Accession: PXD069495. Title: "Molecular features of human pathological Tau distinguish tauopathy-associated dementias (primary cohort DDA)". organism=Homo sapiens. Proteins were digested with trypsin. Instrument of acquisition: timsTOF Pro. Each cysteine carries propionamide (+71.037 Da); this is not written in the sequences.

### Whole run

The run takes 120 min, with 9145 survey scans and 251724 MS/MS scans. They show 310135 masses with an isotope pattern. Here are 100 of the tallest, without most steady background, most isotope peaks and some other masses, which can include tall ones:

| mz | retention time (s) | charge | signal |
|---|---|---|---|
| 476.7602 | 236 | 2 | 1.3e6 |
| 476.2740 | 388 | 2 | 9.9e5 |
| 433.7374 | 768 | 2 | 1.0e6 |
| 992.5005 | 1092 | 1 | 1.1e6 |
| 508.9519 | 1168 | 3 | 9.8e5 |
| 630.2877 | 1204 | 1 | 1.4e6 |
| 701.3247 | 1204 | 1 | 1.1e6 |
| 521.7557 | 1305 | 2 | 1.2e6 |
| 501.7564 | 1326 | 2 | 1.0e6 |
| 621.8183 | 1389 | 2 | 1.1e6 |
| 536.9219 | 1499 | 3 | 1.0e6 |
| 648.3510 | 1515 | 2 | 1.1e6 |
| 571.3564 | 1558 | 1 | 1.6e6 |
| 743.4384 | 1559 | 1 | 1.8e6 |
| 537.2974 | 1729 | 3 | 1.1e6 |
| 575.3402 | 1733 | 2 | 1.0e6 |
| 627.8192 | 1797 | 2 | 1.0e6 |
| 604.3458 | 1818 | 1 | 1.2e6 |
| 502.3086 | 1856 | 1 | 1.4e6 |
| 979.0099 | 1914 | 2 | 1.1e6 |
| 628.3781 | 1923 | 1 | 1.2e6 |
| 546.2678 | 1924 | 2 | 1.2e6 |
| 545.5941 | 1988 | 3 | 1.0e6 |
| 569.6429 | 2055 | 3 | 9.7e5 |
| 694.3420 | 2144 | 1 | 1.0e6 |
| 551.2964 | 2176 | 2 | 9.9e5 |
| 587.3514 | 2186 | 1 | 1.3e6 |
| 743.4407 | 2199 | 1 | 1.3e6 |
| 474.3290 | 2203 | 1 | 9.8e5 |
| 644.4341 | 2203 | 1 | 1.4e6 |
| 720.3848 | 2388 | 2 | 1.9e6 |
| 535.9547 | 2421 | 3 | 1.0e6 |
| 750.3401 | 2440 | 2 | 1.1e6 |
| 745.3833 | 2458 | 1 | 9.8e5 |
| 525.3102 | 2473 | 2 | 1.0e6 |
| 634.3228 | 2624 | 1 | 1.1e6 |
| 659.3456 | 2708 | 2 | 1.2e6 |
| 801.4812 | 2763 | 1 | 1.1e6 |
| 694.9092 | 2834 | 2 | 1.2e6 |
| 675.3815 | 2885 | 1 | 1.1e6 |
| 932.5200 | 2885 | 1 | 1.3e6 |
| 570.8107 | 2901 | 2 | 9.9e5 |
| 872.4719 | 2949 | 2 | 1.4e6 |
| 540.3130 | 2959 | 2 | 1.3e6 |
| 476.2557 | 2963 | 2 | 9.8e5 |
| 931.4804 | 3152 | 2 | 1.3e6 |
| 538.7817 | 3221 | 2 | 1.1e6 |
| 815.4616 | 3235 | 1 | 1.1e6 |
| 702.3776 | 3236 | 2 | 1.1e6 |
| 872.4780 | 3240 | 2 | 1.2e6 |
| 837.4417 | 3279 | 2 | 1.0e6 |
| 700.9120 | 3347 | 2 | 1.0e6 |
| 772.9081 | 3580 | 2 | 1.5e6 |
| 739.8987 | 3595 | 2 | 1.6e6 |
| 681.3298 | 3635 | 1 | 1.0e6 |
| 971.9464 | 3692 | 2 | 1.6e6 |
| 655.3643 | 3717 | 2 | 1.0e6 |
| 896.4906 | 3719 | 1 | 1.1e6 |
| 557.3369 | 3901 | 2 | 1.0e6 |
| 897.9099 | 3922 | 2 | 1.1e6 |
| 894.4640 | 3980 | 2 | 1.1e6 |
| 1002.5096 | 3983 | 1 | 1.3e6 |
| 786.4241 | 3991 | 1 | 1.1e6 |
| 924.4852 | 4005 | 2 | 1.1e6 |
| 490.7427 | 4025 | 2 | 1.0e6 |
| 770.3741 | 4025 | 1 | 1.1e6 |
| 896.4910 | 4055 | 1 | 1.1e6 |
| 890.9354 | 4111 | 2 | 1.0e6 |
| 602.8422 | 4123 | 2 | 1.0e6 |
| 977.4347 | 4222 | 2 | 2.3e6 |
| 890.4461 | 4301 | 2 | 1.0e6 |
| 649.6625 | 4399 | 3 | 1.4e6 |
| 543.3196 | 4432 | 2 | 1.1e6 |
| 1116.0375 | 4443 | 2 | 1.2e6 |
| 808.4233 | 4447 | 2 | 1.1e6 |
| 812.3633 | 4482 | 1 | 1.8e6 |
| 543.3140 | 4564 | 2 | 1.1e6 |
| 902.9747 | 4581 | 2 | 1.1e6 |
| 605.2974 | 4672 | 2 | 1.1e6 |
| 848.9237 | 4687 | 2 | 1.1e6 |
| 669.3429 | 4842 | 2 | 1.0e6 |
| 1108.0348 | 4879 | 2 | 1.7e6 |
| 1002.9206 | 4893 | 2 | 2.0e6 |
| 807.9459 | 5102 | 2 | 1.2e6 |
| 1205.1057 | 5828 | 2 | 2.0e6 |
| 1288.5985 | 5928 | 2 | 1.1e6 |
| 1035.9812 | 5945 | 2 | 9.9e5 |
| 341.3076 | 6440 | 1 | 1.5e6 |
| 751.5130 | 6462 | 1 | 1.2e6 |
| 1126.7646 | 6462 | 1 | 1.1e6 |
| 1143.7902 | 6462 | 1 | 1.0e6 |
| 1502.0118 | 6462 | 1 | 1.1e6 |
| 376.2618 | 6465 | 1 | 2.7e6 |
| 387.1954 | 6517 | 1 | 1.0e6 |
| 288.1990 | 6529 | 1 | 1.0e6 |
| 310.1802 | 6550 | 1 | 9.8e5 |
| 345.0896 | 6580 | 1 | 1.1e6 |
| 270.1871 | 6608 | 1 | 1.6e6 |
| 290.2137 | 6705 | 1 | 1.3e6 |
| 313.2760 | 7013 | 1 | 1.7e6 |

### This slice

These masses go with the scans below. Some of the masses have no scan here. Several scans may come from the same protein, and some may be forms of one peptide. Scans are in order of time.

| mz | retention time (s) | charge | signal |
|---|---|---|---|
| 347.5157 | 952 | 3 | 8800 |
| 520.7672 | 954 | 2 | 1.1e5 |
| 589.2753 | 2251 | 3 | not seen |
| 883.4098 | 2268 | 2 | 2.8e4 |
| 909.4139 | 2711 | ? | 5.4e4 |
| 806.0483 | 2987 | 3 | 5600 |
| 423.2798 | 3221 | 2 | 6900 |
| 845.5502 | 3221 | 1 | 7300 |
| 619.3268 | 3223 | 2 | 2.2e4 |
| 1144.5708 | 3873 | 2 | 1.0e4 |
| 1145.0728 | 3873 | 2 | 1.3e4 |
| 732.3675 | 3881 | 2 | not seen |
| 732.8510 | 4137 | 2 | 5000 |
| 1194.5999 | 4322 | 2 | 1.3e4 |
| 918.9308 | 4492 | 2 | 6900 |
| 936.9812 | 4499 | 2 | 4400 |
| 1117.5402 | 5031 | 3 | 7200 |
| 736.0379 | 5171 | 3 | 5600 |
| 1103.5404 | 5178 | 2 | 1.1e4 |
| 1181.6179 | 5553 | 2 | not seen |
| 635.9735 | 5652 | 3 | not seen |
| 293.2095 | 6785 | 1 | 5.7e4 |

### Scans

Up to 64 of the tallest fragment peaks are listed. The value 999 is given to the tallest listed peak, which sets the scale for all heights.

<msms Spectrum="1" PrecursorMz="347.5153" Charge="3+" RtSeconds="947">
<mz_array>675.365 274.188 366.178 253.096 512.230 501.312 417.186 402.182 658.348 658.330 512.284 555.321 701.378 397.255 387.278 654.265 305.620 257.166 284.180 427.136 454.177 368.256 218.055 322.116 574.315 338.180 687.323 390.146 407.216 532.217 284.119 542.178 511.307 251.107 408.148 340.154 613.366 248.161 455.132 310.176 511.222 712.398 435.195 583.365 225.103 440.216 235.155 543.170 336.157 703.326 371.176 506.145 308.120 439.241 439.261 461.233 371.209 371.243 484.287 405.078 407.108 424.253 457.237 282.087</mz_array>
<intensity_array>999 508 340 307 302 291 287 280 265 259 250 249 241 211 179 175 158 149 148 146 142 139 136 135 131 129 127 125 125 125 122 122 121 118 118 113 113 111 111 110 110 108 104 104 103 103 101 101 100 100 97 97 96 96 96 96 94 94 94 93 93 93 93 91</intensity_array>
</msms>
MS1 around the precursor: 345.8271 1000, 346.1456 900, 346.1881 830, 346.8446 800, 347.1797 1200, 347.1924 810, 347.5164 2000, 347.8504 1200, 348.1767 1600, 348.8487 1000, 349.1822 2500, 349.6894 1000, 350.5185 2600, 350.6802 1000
Putative IDs: {"LDHCNIVR": "high, 95%"}
From: Glycogen synthase kinase-3 alpha (GSK3A, P49840) (or a close relative)
Fragment matches: y_2-NH3 at 257.166 | y_2 at 274.188 | y_5++ at 338.180 | b_3 at 366.178 | y_3 at 387.278 | internal CNI at 402.182 | y_4-NH3 at 484.287 | y_4 at 501.312 | b_5 at 654.265 | y_5-NH3 at 658.330 | y_5 at 675.365

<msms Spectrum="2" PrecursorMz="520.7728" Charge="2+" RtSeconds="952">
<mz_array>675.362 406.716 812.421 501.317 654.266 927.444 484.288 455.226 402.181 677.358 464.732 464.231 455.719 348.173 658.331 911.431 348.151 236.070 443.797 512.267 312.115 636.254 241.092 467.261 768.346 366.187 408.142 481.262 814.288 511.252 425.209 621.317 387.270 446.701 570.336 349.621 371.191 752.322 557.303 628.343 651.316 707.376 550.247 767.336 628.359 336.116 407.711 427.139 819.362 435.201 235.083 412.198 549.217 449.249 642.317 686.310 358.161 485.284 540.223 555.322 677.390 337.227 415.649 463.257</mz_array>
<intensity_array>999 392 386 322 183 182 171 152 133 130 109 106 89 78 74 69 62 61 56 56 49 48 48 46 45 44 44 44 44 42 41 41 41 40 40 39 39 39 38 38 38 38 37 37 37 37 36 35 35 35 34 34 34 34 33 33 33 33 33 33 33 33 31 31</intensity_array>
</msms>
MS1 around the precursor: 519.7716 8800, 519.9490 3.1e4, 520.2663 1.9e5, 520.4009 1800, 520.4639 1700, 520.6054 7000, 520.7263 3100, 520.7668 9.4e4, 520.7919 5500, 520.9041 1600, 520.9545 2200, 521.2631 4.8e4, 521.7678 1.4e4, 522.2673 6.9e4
Same neutral mass as scan 1, at another charge and at about the same time. The peaks in common include that scan's b_5, y_3, y_4 and y_5.
Putative IDs: {"LDHCNIVR": "very high, 99%"}
From: Glycogen synthase kinase-3 alpha (GSK3A, P49840) (or a close relative)
Fragment matches: internal HC at 312.115 | b_3-H2O at 348.173 | y_3 at 387.270 | internal CNI at 402.181 | y_6++ at 406.716 | internal DHC at 427.139 | y_7-H2O++ at 455.226 | y_7-NH3++ at 455.719 | y_7++ at 464.231 | y_7++ iso1 at 464.732 | y_4-NH3 at 484.288 | y_4 at 501.317 | b_4 at 540.223 | b_5-H2O at 636.254 | b_5 at 654.266 | y_5-NH3 at 658.331 | y_5 at 675.362 | b_6 at 767.336 | y_6 at 812.421 | y_7 at 927.444

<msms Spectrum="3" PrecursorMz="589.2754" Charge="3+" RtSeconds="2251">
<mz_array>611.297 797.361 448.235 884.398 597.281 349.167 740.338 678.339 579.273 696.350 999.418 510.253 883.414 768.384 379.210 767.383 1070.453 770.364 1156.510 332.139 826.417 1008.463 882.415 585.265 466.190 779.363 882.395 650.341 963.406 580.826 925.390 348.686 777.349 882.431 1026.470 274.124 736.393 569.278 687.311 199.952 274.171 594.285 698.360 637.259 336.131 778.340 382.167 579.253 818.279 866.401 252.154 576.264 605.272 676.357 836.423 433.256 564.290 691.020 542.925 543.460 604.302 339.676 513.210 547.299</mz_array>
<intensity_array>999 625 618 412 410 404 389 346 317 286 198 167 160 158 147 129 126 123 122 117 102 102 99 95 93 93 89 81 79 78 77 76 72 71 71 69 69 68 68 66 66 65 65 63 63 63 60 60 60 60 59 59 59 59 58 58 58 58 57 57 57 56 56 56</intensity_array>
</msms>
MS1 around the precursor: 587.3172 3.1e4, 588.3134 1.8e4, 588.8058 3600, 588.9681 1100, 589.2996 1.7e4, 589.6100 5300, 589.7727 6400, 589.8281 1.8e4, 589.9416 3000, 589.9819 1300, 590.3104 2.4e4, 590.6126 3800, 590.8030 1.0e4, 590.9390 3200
Putative IDs: {"LHQMSVADSGEYVCR": "very high, 99%"}
From: Basement membrane-specific heparan sulfate proteoglycan core protein (HSPG2, P98160)
Fragment matches: internal VC at 274.124 | y_2-NH3 at 332.139 | b_6-H2O++ at 339.676 | y_2 at 349.167 | b_3 at 379.210 | y_3 at 448.235 | b_4 at 510.253 | y_10-H2O++ at 576.264 | b_5-H2O at 579.273 | y_10++ at 585.265 | b_5 at 597.281 | y_4 at 611.297 | b_6-H2O at 678.339 | b_6 at 696.350 | y_5 at 740.338 | b_7 at 767.383 | y_6 at 797.361 | b_8 at 882.415 | y_7 at 884.398 | y_8 at 999.418 | b_10-H2O at 1008.463 | b_10 at 1026.470 | y_9 at 1070.453

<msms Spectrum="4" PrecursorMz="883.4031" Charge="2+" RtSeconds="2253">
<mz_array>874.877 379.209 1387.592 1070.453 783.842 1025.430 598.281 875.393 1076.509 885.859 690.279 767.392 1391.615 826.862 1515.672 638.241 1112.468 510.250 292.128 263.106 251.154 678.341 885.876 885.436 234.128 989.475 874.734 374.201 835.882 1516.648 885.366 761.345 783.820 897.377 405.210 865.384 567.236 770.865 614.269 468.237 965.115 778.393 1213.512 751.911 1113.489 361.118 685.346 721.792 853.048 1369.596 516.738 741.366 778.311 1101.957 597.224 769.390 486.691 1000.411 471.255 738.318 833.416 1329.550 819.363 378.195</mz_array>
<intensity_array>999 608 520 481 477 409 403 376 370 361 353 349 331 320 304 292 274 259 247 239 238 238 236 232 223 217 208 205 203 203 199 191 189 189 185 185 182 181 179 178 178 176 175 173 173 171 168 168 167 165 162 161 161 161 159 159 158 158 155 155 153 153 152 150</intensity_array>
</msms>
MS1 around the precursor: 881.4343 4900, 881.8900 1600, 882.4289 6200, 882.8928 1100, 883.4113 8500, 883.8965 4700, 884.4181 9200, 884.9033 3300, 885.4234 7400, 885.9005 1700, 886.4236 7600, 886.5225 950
Same neutral mass as scan 3, at another charge and at about the same time. Shared peaks include scan 3's b_3, b_4, b_7 and y_9.
Putative IDs: {"LHQMSVADSGEYVCR": "high, 90%"}
From: Basement membrane-specific heparan sulfate proteoglycan core protein (HSPG2, P98160)
Fragment matches: b_2 at 251.154 | b_3 at 379.209 | b_4 at 510.250 | b_6-H2O at 678.341 | b_7 at 767.392 | y_14++ at 826.862 | b_8-NH3 at 865.384 | precursor-NH3++ at 874.877 | y_9 at 1070.453 | y_12-H2O at 1369.596 | y_12 at 1387.592 | y_13 at 1515.672

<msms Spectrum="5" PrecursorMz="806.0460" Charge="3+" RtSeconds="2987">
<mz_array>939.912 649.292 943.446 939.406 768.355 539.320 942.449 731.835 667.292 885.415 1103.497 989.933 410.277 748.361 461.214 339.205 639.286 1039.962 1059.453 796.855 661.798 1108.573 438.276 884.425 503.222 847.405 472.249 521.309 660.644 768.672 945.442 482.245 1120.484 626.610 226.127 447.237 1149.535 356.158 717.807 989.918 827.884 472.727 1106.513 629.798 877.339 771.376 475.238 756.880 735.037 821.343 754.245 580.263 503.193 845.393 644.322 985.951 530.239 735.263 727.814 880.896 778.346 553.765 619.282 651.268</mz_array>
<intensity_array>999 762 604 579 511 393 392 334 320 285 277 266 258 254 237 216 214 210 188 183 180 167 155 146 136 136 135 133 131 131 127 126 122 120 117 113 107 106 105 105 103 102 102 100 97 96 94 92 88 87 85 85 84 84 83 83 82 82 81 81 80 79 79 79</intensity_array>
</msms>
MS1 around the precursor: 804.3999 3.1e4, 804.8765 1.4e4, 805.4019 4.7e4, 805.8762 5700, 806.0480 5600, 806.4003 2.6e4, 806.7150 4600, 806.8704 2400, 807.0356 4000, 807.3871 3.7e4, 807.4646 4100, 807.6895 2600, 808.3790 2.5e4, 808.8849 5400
Putative IDs: {"IPQVTPADSGEYVCHVSN[+0.9840]GAGSR": "high, 85%", "none of these": "very low, 15%"}
From: Basement membrane-specific heparan sulfate proteoglycan core protein (HSPG2, P98160)
Fragment matches: b_3 at 339.205 | a_4 at 410.277 | b_4 at 438.276 | y_5 at 447.237 | b_5-H2O at 521.309 | y_10++ at 530.239 | b_5 at 539.320 | y_7 at 649.292 | y_8 at 748.361 | y_22+++ at 768.355 | b_16++ at 884.425 | y_9 at 885.415 | y_18++ at 939.406 | y_18++ iso1 at 939.912 | y_19++ at 989.933 | y_10 at 1059.453 | y_21++ at 1103.497

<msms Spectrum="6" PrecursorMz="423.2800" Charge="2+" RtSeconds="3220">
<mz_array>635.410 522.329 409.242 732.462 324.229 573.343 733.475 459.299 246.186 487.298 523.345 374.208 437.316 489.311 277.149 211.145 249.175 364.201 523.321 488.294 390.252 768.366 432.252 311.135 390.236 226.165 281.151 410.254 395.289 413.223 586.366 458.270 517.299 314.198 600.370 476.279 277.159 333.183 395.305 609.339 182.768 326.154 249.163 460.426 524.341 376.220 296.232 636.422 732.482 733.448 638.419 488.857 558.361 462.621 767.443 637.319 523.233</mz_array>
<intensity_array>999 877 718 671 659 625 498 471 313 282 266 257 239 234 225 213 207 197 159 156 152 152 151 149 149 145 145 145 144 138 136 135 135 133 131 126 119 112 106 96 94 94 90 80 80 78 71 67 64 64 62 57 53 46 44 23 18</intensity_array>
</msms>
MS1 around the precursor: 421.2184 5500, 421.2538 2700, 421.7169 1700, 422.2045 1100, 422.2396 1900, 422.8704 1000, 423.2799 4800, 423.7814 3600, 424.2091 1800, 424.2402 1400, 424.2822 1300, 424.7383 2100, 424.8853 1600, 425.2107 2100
Putative IDs: {"IPILYVK": "high, 95%"}
From: Glycogen synthase kinase-3 alpha (GSK3A, P49840)
Fragment matches: b_2 at 211.145 | y_2 at 246.186 | a_3 at 296.232 | b_3 at 324.229 | internal ILY at 390.236 | y_3 at 409.242 | b_4 at 437.316 | internal ILYV at 489.311 | y_4 at 522.329 | b_5 at 600.370 | y_5 at 635.410 | y_6 at 732.462

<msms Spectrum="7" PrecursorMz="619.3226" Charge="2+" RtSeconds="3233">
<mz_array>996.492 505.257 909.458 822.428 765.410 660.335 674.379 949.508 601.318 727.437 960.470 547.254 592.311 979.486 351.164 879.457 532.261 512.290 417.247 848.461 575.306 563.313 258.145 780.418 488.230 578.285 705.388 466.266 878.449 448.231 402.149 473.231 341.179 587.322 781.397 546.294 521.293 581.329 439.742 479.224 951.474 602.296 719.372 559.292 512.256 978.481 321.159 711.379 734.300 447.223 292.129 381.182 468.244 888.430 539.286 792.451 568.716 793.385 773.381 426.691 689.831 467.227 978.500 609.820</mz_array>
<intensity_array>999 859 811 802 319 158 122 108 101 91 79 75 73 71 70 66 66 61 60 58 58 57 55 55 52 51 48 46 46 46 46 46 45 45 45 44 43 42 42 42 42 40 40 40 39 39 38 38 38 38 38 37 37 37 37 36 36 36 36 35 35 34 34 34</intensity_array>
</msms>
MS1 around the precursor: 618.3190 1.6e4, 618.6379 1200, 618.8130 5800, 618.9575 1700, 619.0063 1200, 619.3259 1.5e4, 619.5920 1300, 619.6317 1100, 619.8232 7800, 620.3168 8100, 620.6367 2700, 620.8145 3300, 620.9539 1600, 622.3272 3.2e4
Putative IDs: {"AGLSSGFIGCVR": "very high, 99%"}
From: Basement membrane-specific heparan sulfate proteoglycan core protein (HSPG2, P98160)
Fragment matches: internal GLS at 258.145 | internal SGF at 292.129 | y_3 at 448.231 | b_6 at 473.231 | y_4-NH3 at 488.230 | y_4 at 505.257 | y_10-H2O++ at 546.294 | y_5-NH3 at 601.318 | b_7-H2O at 602.296 | y_6 at 765.410 | y_7 at 822.428 | y_8 at 909.458 | y_9-H2O at 978.481 | y_9-NH3 at 979.486 | y_9 at 996.492

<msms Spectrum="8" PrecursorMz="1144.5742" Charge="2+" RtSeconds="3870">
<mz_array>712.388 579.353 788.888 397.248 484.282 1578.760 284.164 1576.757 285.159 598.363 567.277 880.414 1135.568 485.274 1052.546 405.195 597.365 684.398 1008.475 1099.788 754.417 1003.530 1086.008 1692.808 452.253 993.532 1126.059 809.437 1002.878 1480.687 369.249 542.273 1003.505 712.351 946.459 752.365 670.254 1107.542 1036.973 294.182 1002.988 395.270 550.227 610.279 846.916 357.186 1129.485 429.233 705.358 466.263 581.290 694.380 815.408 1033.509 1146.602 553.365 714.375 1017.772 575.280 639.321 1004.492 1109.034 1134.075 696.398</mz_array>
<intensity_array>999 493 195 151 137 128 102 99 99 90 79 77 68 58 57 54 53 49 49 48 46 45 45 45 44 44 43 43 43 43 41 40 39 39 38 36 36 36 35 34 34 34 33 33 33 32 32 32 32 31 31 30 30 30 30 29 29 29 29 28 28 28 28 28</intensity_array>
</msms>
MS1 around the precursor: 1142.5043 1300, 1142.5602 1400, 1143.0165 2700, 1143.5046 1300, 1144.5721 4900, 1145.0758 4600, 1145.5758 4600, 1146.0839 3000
Putative IDs: {"SPVISIDPPSSTVQQGQDASFK": "very high, 99%"}
From: Basement membrane-specific heparan sulfate proteoglycan core protein (HSPG2, P98160)
Fragment matches: b_3 at 284.164 | y_2 at 294.182 | a_4 at 369.249 | b_4 at 397.248 | internal ISID at 429.233 | y_4 at 452.253 | b_5-H2O at 466.263 | b_5 at 484.282 | y_5 at 567.277 | b_6-H2O at 579.353 | b_6 at 597.365 | y_12-H2O++ at 639.321 | a_7 at 684.398 | b_7-H2O at 694.380 | b_7 at 712.388 | y_7 at 752.365 | y_15++ at 788.888 | b_8 at 809.437 | y_8 at 880.414 | y_18++ at 946.459 | b_10 at 993.532 | y_19++ at 1002.988 | y_9 at 1008.475 | y_20++ at 1052.546 | y_10 at 1107.542 | precursor-H2O++ at 1135.568 | y_15 at 1576.757

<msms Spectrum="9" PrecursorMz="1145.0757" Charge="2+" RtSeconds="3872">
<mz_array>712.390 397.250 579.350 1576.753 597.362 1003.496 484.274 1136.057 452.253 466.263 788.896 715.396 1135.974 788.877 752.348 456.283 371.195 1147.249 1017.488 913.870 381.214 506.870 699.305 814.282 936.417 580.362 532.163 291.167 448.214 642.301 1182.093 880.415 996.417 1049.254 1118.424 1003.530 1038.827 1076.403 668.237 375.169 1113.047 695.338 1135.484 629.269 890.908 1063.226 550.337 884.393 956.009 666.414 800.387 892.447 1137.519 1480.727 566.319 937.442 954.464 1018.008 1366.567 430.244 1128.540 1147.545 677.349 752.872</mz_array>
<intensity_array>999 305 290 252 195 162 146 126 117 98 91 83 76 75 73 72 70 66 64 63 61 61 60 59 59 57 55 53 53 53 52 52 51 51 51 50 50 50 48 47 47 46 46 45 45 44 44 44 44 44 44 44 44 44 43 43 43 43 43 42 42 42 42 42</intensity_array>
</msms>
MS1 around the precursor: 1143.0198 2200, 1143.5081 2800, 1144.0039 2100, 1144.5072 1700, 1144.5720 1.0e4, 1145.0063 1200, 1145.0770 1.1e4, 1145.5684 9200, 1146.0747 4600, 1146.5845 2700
Putative IDs: {"SPVISIDPPSSTVQQGQDASFK with an M+1 precursor": "high, 90%"}
From: Basement membrane-specific heparan sulfate proteoglycan core protein (HSPG2, P98160)
Fragment matches: y_3 at 381.214 | b_4 at 397.250 | y_4 at 452.253 | a_5 at 456.283 | b_5-H2O at 466.263 | b_5 at 484.274 | b_6-H2O at 579.350 | b_6 at 597.362 | y_6 at 695.338 | b_7 at 712.390 | y_7 at 752.348 | y_15++ at 788.877 | y_8 at 880.415 | y_18-H2O++ at 937.442 | precursor-NH3++ at 1136.057 | y_15 at 1576.753

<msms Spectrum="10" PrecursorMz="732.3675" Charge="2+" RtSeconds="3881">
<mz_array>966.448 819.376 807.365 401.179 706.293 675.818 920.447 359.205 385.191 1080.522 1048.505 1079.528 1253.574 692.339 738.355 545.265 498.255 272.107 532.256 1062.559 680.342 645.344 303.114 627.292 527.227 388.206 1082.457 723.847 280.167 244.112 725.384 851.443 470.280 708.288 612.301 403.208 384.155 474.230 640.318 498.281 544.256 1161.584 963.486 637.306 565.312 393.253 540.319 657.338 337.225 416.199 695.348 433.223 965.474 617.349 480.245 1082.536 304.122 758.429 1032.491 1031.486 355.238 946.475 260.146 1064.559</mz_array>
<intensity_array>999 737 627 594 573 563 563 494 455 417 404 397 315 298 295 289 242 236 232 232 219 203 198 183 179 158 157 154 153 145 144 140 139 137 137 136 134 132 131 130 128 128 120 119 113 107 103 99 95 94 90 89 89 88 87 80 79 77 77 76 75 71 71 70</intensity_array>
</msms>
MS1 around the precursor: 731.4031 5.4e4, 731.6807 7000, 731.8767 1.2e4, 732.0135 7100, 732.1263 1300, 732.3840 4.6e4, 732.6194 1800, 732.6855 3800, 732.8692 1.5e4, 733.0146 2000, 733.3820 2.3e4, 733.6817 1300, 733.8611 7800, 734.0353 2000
Putative IDs: {"LPCIFICENNR": "very high, 99%"}
From: Pyruvate dehydrogenase E1 component subunit alpha, somatic form, mitochondrial (PDHA1, P08559)
Fragment matches: b_3 at 385.191 | y_3 at 403.208 | a_4 at 470.280 | b_4 at 498.281 | internal PCIF at 532.256 | a_5 at 617.349 | y_9++ at 627.292 | b_5 at 645.344 | y_10++ at 675.818 | y_5 at 706.293 | precursor-NH3++ at 723.847 | b_6 at 758.429 | y_6 at 819.376 | y_7 at 966.448 | y_8 at 1079.528 | y_9 at 1253.574

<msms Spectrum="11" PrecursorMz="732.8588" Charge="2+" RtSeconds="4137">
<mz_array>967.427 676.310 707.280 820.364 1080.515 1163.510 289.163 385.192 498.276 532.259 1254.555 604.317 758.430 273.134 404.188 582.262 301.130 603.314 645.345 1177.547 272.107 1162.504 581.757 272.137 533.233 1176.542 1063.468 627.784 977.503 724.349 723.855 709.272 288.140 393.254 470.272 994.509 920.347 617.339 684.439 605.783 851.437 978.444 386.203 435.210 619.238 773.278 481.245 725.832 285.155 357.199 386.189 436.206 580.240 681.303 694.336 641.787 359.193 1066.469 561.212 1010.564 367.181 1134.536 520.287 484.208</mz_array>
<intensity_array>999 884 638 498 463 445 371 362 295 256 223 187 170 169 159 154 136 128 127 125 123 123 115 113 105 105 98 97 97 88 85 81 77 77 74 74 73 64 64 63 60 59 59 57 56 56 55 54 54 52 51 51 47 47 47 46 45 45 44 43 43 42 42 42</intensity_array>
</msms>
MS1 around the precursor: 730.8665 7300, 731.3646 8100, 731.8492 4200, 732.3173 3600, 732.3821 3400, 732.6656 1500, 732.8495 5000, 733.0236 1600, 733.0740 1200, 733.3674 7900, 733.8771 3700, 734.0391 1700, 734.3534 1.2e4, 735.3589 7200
Compared with scan 10, this peptide measures about 0.98 Da heavier. Shared peaks include that scan's b_3, b_4, b_5 and b_6. Moved by the same mass: that scan's y_3 to 404.188, y_5 to 707.280, y_6 to 820.364, y_7 to 967.427, y_8 to 1080.515.
Putative IDs: {"LPCIFICEN[+0.9840]NR": "very high, 99%"}
From: Pyruvate dehydrogenase E1 component subunit alpha, somatic form, mitochondrial (PDHA1, P08559)
Fragment matches: internal PC at 272.107 | y_2-NH3 at 272.137 | internal CI at 288.140 | y_2 at 289.163 | a_3 at 357.199 | b_3-H2O at 367.181 | b_3 at 385.192 | y_3 at 404.188 | internal CIF at 435.210 | b_4 at 498.276 | internal PCIF at 532.259 | y_4 at 533.233 | y_9++ at 627.784 | b_5 at 645.345 | y_10++ at 676.310 | y_5 at 707.280 | precursor-H2O++ at 723.855 | precursor-NH3++ at 724.349 | b_6 at 758.430 | y_6 at 820.364 | y_7 at 967.427 | y_8 at 1080.515 | b_9 at 1176.542 | b_9 iso1 at 1177.547 | y_9 at 1254.555

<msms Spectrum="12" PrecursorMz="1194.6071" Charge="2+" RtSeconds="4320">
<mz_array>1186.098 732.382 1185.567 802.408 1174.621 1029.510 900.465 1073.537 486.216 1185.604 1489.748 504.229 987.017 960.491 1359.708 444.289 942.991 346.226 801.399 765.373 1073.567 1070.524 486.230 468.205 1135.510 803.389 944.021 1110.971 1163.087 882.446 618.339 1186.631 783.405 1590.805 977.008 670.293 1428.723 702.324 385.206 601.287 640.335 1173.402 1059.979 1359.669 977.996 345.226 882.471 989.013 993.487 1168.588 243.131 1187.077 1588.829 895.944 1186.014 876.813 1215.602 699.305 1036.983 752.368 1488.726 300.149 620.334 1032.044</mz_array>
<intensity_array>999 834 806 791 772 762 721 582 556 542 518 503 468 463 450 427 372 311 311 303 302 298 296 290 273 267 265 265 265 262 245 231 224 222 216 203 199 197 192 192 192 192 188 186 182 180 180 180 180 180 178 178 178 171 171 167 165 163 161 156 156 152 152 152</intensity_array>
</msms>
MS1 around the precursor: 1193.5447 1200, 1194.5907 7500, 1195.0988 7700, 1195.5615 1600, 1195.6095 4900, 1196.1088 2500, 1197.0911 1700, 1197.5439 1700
Putative IDs: {"IESSSPTVVEGQTLDLNCVVAR": "very high, 99%"}
From: Basement membrane-specific heparan sulfate proteoglycan core protein (HSPG2, P98160)
Fragment matches: b_2 at 243.131 | y_3 at 345.226 | internal SPTV at 385.206 | y_4 at 444.289 | b_5-H2O at 486.216 | b_5 at 504.229 | b_6 at 601.287 | y_5 at 618.339 | b_7 at 702.324 | y_6 at 732.382 | b_8 at 801.399 | b_9-H2O at 882.446 | b_9 at 900.465 | y_17++ at 942.991 | y_8 at 960.491 | y_18-NH3++ at 977.996 | b_10 at 1029.510 | y_20++ at 1073.537 | y_9 at 1073.567 | y_10 at 1174.621 | precursor-H2O++ at 1185.604 | precursor-NH3++ at 1186.098 | y_12 at 1359.708 | b_14 at 1428.723 | y_13 at 1488.726

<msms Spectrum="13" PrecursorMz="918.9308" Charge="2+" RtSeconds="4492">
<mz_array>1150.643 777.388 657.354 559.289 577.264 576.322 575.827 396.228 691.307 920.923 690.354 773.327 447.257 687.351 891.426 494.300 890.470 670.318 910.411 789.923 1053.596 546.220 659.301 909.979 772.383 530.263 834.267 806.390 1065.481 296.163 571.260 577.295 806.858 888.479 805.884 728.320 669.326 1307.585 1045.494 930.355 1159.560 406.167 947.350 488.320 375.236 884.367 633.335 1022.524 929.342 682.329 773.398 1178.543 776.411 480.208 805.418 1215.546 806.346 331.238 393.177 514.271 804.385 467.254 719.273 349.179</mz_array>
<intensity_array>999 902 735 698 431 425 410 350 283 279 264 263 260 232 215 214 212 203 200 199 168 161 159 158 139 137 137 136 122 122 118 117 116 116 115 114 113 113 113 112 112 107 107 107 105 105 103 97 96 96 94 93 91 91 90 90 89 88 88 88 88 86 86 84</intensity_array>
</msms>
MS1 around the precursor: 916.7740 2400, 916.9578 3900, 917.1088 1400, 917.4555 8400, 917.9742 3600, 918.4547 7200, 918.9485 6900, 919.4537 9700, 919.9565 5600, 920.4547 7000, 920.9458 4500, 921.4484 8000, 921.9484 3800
Putative IDs: {"LLCEELCSLNPMSDK": "very high, 99%"}
From: DIS3-like exonuclease 2 (DIS3L2, Q8IYB7)
Fragment matches: y_3 at 349.179 | y_4 at 480.208 | b_4 at 530.263 | y_5 at 577.264 | b_5 at 659.301 | y_6 at 691.307 | b_6 at 772.383 | y_7 at 804.385 | y_8 at 891.426 | precursor-NH3++ at 910.411 | y_9 at 1065.481 | y_10 at 1178.543 | y_11 at 1307.585

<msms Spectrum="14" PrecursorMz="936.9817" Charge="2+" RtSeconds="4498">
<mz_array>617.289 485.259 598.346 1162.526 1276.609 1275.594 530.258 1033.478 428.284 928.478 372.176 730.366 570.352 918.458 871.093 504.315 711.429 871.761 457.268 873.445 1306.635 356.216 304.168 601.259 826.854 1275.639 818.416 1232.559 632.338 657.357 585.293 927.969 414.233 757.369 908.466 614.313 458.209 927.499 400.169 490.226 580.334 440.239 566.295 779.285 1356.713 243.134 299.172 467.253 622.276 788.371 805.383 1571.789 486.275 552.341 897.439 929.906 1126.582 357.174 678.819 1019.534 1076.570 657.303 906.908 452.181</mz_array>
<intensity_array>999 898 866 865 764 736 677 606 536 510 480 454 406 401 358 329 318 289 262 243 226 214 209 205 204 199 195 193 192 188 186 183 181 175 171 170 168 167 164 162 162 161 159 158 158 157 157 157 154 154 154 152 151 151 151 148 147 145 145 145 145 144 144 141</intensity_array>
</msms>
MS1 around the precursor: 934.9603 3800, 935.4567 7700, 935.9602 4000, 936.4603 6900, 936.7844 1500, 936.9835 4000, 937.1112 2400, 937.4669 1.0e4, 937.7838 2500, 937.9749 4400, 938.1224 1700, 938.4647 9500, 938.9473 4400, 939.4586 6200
Putative IDs: {"LEELILEDTSLSPEER": "very high, 99%"}
From: N-alpha-acetyltransferase 25, NatB auxiliary subunit (NAA25, Q14CX7)
Fragment matches: b_2 at 243.134 | internal ELI at 356.216 | b_3 at 372.176 | a_4 at 457.268 | b_4-H2O at 467.253 | b_4 at 485.259 | y_4 at 530.258 | a_5 at 570.352 | b_5-H2O at 580.334 | b_5 at 598.346 | y_5 at 617.289 | b_6 at 711.429 | y_6 at 730.366 | y_8 at 918.458 | precursor-H2O++ at 927.969 | y_9 at 1033.478 | y_10 at 1162.526 | y_11 at 1275.594

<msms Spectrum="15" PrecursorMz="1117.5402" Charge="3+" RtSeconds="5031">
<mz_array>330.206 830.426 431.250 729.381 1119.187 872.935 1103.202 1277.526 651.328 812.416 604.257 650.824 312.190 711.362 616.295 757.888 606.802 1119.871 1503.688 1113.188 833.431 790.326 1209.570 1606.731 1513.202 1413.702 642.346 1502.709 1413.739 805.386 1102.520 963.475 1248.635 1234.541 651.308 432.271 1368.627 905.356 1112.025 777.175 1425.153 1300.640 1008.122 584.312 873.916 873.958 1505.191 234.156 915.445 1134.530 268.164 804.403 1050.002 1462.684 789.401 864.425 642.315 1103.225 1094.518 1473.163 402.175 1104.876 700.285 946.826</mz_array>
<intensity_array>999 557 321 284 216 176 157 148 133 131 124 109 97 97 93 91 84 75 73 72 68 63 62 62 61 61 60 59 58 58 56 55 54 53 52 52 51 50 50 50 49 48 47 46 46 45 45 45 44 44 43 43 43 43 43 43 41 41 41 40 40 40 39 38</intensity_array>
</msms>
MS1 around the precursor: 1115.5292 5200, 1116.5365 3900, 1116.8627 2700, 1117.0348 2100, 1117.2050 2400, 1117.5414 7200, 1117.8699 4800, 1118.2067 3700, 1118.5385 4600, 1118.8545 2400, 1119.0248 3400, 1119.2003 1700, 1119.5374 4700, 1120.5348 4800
Putative IDs: {"SPAGTTTLTPSSQALTETPTSSDWQSTDATPTL": "high, 90%"}
From: Glycogen synthase kinase-3 alpha (GSK3A, P49840)
Fragment matches: y_3-H2O at 312.190 | y_3 at 330.206 | internal WQS at 402.175 | y_4 at 431.250 | b_7 at 616.295 | b_8-H2O at 711.362 | b_8 at 729.381 | y_8 at 805.386 | b_9-H2O at 812.416 | b_9 at 830.426 | y_9-H2O at 915.445 | y_10-NH3 at 1102.520 | y_11 at 1234.541 | b_14 at 1300.640 | b_15 at 1413.739 | y_15 at 1606.731

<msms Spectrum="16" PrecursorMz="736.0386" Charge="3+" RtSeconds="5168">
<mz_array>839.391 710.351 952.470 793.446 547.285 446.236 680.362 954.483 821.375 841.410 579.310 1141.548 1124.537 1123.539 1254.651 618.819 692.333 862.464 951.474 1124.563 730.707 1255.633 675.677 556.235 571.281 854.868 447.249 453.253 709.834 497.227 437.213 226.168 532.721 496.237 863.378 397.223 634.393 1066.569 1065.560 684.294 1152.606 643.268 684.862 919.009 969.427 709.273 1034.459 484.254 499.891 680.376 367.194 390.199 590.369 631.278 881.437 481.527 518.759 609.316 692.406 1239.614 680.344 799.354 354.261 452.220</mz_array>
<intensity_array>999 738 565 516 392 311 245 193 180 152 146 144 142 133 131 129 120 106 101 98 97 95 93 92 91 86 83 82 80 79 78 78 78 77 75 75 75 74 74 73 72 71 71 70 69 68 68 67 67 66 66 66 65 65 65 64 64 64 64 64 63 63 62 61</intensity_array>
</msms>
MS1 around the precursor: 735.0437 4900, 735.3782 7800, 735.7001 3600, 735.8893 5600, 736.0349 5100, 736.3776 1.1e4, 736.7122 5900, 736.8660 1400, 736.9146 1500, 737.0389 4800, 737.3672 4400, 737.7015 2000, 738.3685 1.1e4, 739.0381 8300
Putative IDs: {"TPPEAIALCSSLLEYTPSSR": "very high, 98%"}
From: Glycogen synthase kinase-3 alpha (GSK3A, P49840)
Fragment matches: y_4 at 446.236 | b_5 at 496.237 | y_5 at 547.285 | b_6 at 609.316 | b_7 at 680.362 | y_6-H2O at 692.333 | y_6 at 710.351 | b_8 at 793.446 | y_7-H2O at 821.375 | y_7 at 839.391 | y_8 at 952.470 | y_9 at 1065.560 | y_9 iso1 at 1066.569 | b_11-H2O at 1123.539 | b_11-H2O iso1 at 1124.537 | b_11 at 1141.548 | y_10 at 1152.606 | y_11 at 1239.614 | b_12 at 1254.651

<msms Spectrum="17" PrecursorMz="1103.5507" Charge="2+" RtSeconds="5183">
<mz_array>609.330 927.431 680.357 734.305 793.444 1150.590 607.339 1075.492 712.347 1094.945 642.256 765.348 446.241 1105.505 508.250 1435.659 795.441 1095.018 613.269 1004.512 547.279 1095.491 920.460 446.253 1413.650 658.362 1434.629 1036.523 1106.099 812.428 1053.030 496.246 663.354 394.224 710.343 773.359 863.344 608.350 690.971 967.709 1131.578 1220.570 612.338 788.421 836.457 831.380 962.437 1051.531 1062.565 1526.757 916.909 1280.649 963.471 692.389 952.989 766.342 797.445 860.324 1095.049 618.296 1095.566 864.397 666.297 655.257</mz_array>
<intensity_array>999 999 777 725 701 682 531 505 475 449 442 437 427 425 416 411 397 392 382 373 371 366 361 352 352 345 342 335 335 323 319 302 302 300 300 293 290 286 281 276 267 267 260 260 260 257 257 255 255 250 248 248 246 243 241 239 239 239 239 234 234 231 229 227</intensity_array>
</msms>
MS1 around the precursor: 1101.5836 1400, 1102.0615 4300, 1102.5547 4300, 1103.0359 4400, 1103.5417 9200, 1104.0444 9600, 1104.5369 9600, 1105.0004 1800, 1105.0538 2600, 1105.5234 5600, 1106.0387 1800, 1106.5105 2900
The same neutral mass as scan 16, at another charge and at about the same time. Recurring here: that scan's b_5, b_6, b_7, b_8, y_4, y_5 and y_6.
Putative IDs: {"TPPEAIALCSSLLEYTPSSR": "high, 90%"}
From: Glycogen synthase kinase-3 alpha (GSK3A, P49840)
Fragment matches: y_4 at 446.241 | b_5 at 496.246 | y_5 at 547.279 | b_6 at 609.330 | b_7 at 680.357 | y_6 at 710.343 | b_8 at 793.444 | y_18++ at 1004.512 | b_10-H2O at 1036.523 | y_19++ at 1053.030 | precursor-NH3++ at 1095.049 | y_12 at 1413.650 | y_13 at 1526.757

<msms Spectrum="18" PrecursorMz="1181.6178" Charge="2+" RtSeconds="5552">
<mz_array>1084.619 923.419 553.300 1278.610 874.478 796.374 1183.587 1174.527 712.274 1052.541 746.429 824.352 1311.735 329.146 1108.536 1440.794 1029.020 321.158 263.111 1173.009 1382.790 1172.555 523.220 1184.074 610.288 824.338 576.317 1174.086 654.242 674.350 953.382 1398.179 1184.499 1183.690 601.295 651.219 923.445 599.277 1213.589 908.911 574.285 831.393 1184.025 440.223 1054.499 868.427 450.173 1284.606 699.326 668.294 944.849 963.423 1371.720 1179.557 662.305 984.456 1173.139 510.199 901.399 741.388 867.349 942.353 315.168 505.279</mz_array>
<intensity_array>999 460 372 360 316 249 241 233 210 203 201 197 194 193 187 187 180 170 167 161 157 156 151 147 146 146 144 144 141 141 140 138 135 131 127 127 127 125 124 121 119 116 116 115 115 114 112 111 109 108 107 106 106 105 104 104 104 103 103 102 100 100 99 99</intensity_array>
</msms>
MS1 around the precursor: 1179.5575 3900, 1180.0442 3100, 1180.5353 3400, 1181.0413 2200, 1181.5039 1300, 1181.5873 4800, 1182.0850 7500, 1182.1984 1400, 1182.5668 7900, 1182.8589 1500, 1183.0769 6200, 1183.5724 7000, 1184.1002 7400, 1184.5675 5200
Putative IDs: {"NFYGGN[+0.9840]GIVGAQVPLGAGIALACK": "high, 85%", "N[+0.9840]FYGGNGIVGAQVPLGAGIALACK": "very low, 10%"}
These differ only in where the modification sits.
From: Pyruvate dehydrogenase E1 component subunit alpha, somatic form, mitochondrial (PDHA1, P08559)
Fragment matches under the best match: y_2 at 321.158 | y_4 at 505.279 | y_5 at 576.317 | b_6 at 654.242 | y_7 at 746.429 | b_8 at 824.352 | y_9 at 874.478 | b_9 at 923.419 | b_10-NH3 at 963.423 | y_11 at 1084.619 | b_12 at 1179.557 | y_12 at 1183.690 | b_13 at 1278.610 | y_13 at 1311.735 | y_14 at 1382.790

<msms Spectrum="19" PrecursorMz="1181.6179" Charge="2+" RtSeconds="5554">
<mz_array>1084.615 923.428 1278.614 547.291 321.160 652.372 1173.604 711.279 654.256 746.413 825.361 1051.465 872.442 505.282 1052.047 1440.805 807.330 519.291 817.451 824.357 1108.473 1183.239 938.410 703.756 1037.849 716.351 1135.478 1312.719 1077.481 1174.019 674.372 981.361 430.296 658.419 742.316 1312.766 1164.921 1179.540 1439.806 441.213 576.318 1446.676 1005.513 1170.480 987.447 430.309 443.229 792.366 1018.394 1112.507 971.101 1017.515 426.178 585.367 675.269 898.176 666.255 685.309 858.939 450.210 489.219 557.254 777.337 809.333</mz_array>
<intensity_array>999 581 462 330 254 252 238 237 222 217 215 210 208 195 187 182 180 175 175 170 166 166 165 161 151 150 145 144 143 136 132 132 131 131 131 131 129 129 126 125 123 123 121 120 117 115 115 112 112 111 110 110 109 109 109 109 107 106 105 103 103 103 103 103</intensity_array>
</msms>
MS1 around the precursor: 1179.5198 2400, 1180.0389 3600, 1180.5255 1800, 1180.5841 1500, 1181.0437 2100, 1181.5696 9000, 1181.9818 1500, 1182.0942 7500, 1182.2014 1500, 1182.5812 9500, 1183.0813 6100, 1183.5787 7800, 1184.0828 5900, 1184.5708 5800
Same precursor as scan 18 and at about the same time. Recurring here: that scan's b_9, b_12, b_13, y_2, y_4, y_5, y_7 and y_11.
Putative IDs: {"NFYGGN[+0.9840]GIVGAQVPLGAGIALACK": "moderate, 80%", "N[+0.9840]FYGGNGIVGAQVPLGAGIALACK": "very low, 20%"}
These differ only in where the modification sits.
From: Pyruvate dehydrogenase E1 component subunit alpha, somatic form, mitochondrial (PDHA1, P08559)
Fragment matches under the best match: y_2 at 321.160 | y_4 at 505.282 | y_5 at 576.318 | b_6 at 654.256 | b_7 at 711.279 | y_7 at 746.413 | b_8-NH3 at 807.330 | y_8 at 817.451 | b_8 at 824.357 | b_9 at 923.428 | y_11 at 1084.615 | b_12 at 1179.540 | b_13 at 1278.614 | y_15 at 1439.806 | y_15 iso1 at 1440.805

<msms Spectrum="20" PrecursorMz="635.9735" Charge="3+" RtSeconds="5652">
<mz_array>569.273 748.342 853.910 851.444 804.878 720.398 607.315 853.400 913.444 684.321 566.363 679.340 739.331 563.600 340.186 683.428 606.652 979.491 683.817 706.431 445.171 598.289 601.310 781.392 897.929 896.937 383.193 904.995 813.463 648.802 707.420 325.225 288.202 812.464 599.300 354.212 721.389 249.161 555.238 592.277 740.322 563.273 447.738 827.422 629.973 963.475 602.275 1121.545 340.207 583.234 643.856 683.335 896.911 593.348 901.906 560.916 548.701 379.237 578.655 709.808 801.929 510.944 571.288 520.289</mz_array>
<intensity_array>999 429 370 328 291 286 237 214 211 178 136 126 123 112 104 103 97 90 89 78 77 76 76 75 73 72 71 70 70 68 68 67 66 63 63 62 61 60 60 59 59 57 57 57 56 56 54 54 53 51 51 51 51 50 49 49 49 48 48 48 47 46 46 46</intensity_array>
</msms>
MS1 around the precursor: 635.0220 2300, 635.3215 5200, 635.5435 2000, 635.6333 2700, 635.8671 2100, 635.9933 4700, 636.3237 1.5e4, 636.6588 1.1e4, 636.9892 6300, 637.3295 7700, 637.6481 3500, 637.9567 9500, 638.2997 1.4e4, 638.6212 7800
Putative IDs: {"LSPLEACAHSFFDELR": "very high, 99%"}
From: Glycogen synthase kinase-3 alpha (GSK3A, P49840)
Fragment matches: y_2 at 288.202 | internal PLE at 340.186 | y_14+++ at 569.273 | precursor-H2O+++ at 629.973 | y_5 at 679.340 | y_11++ at 683.817 | y_12-H2O++ at 739.331 | y_12++ at 748.342 | y_13++ at 804.878 | y_14++ at 853.400 | y_15++ at 896.911 | y_7 at 913.444 | y_9 at 1121.545

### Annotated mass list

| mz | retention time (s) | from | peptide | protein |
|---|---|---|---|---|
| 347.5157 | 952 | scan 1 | LDHCNIVR | GSK3A (or a close relative) |
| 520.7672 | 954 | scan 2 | LDHCNIVR | GSK3A (or a close relative) |
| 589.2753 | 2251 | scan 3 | LHQMSVADSGEYVCR | HSPG2 |
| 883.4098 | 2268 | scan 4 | LHQMSVADSGEYVCR | HSPG2 |
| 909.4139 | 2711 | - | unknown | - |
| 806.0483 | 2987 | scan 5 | IPQVTPADSGEYVCHVSN[+0.9840]GAGSR | HSPG2 |
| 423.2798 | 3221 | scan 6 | IPILYVK | GSK3A |
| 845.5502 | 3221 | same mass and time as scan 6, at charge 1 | IPILYVK | GSK3A |
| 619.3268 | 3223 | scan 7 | AGLSSGFIGCVR | HSPG2 |
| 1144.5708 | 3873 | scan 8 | SPVISIDPPSSTVQQGQDASFK | HSPG2 |
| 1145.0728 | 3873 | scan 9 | SPVISIDPPSSTVQQGQDASFK with an M+1 precursor | HSPG2 |
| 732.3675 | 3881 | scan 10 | LPCIFICENNR | PDHA1 |
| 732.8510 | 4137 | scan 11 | LPCIFICEN[+0.9840]NR | PDHA1 |
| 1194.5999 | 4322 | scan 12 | IESSSPTVVEGQTLDLNCVVAR | HSPG2 |
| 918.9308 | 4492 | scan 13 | LLCEELCSLNPMSDK | DIS3L2 |
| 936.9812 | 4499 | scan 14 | LEELILEDTSLSPEER | NAA25 |
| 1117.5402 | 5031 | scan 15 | SPAGTTTLTPSSQALTETPTSSDWQSTDATPTL | GSK3A |
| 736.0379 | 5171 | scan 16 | TPPEAIALCSSLLEYTPSSR | GSK3A |
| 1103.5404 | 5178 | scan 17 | TPPEAIALCSSLLEYTPSSR | GSK3A |
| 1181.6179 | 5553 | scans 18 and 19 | NFYGGN[+0.9840]GIVGAQVPLGAGIALACK (site uncertain) | PDHA1 |
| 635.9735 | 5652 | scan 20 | LSPLEACAHSFFDELR | GSK3A |
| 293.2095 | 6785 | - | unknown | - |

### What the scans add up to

- Scans 1, 2, 6, 15, 16, 17 and 20: 5 peptides of Glycogen synthase kinase-3 alpha (GSK3A, P49840). These scans cover residues 167-174, 216-222, 372-407 and 447-479 of its 483 residues. 1 of the peptides could also come from a close relative.
- Scans 3, 4, 5, 7, 8, 9 and 12: 5 peptides of Basement membrane-specific heparan sulfate proteoglycan core protein (HSPG2, P98160). These scans cover residues 2587-2609, 2634-2655, 2683-2697, 3021-3042 and 3810-3821 of its 4391 residues.
- Scans 10, 11, 18 and 19: 2 peptides of Pyruvate dehydrogenase E1 component subunit alpha, somatic form, mitochondrial (PDHA1, P08559). These scans cover residues 159-182 and 216-226 of its 390 residues.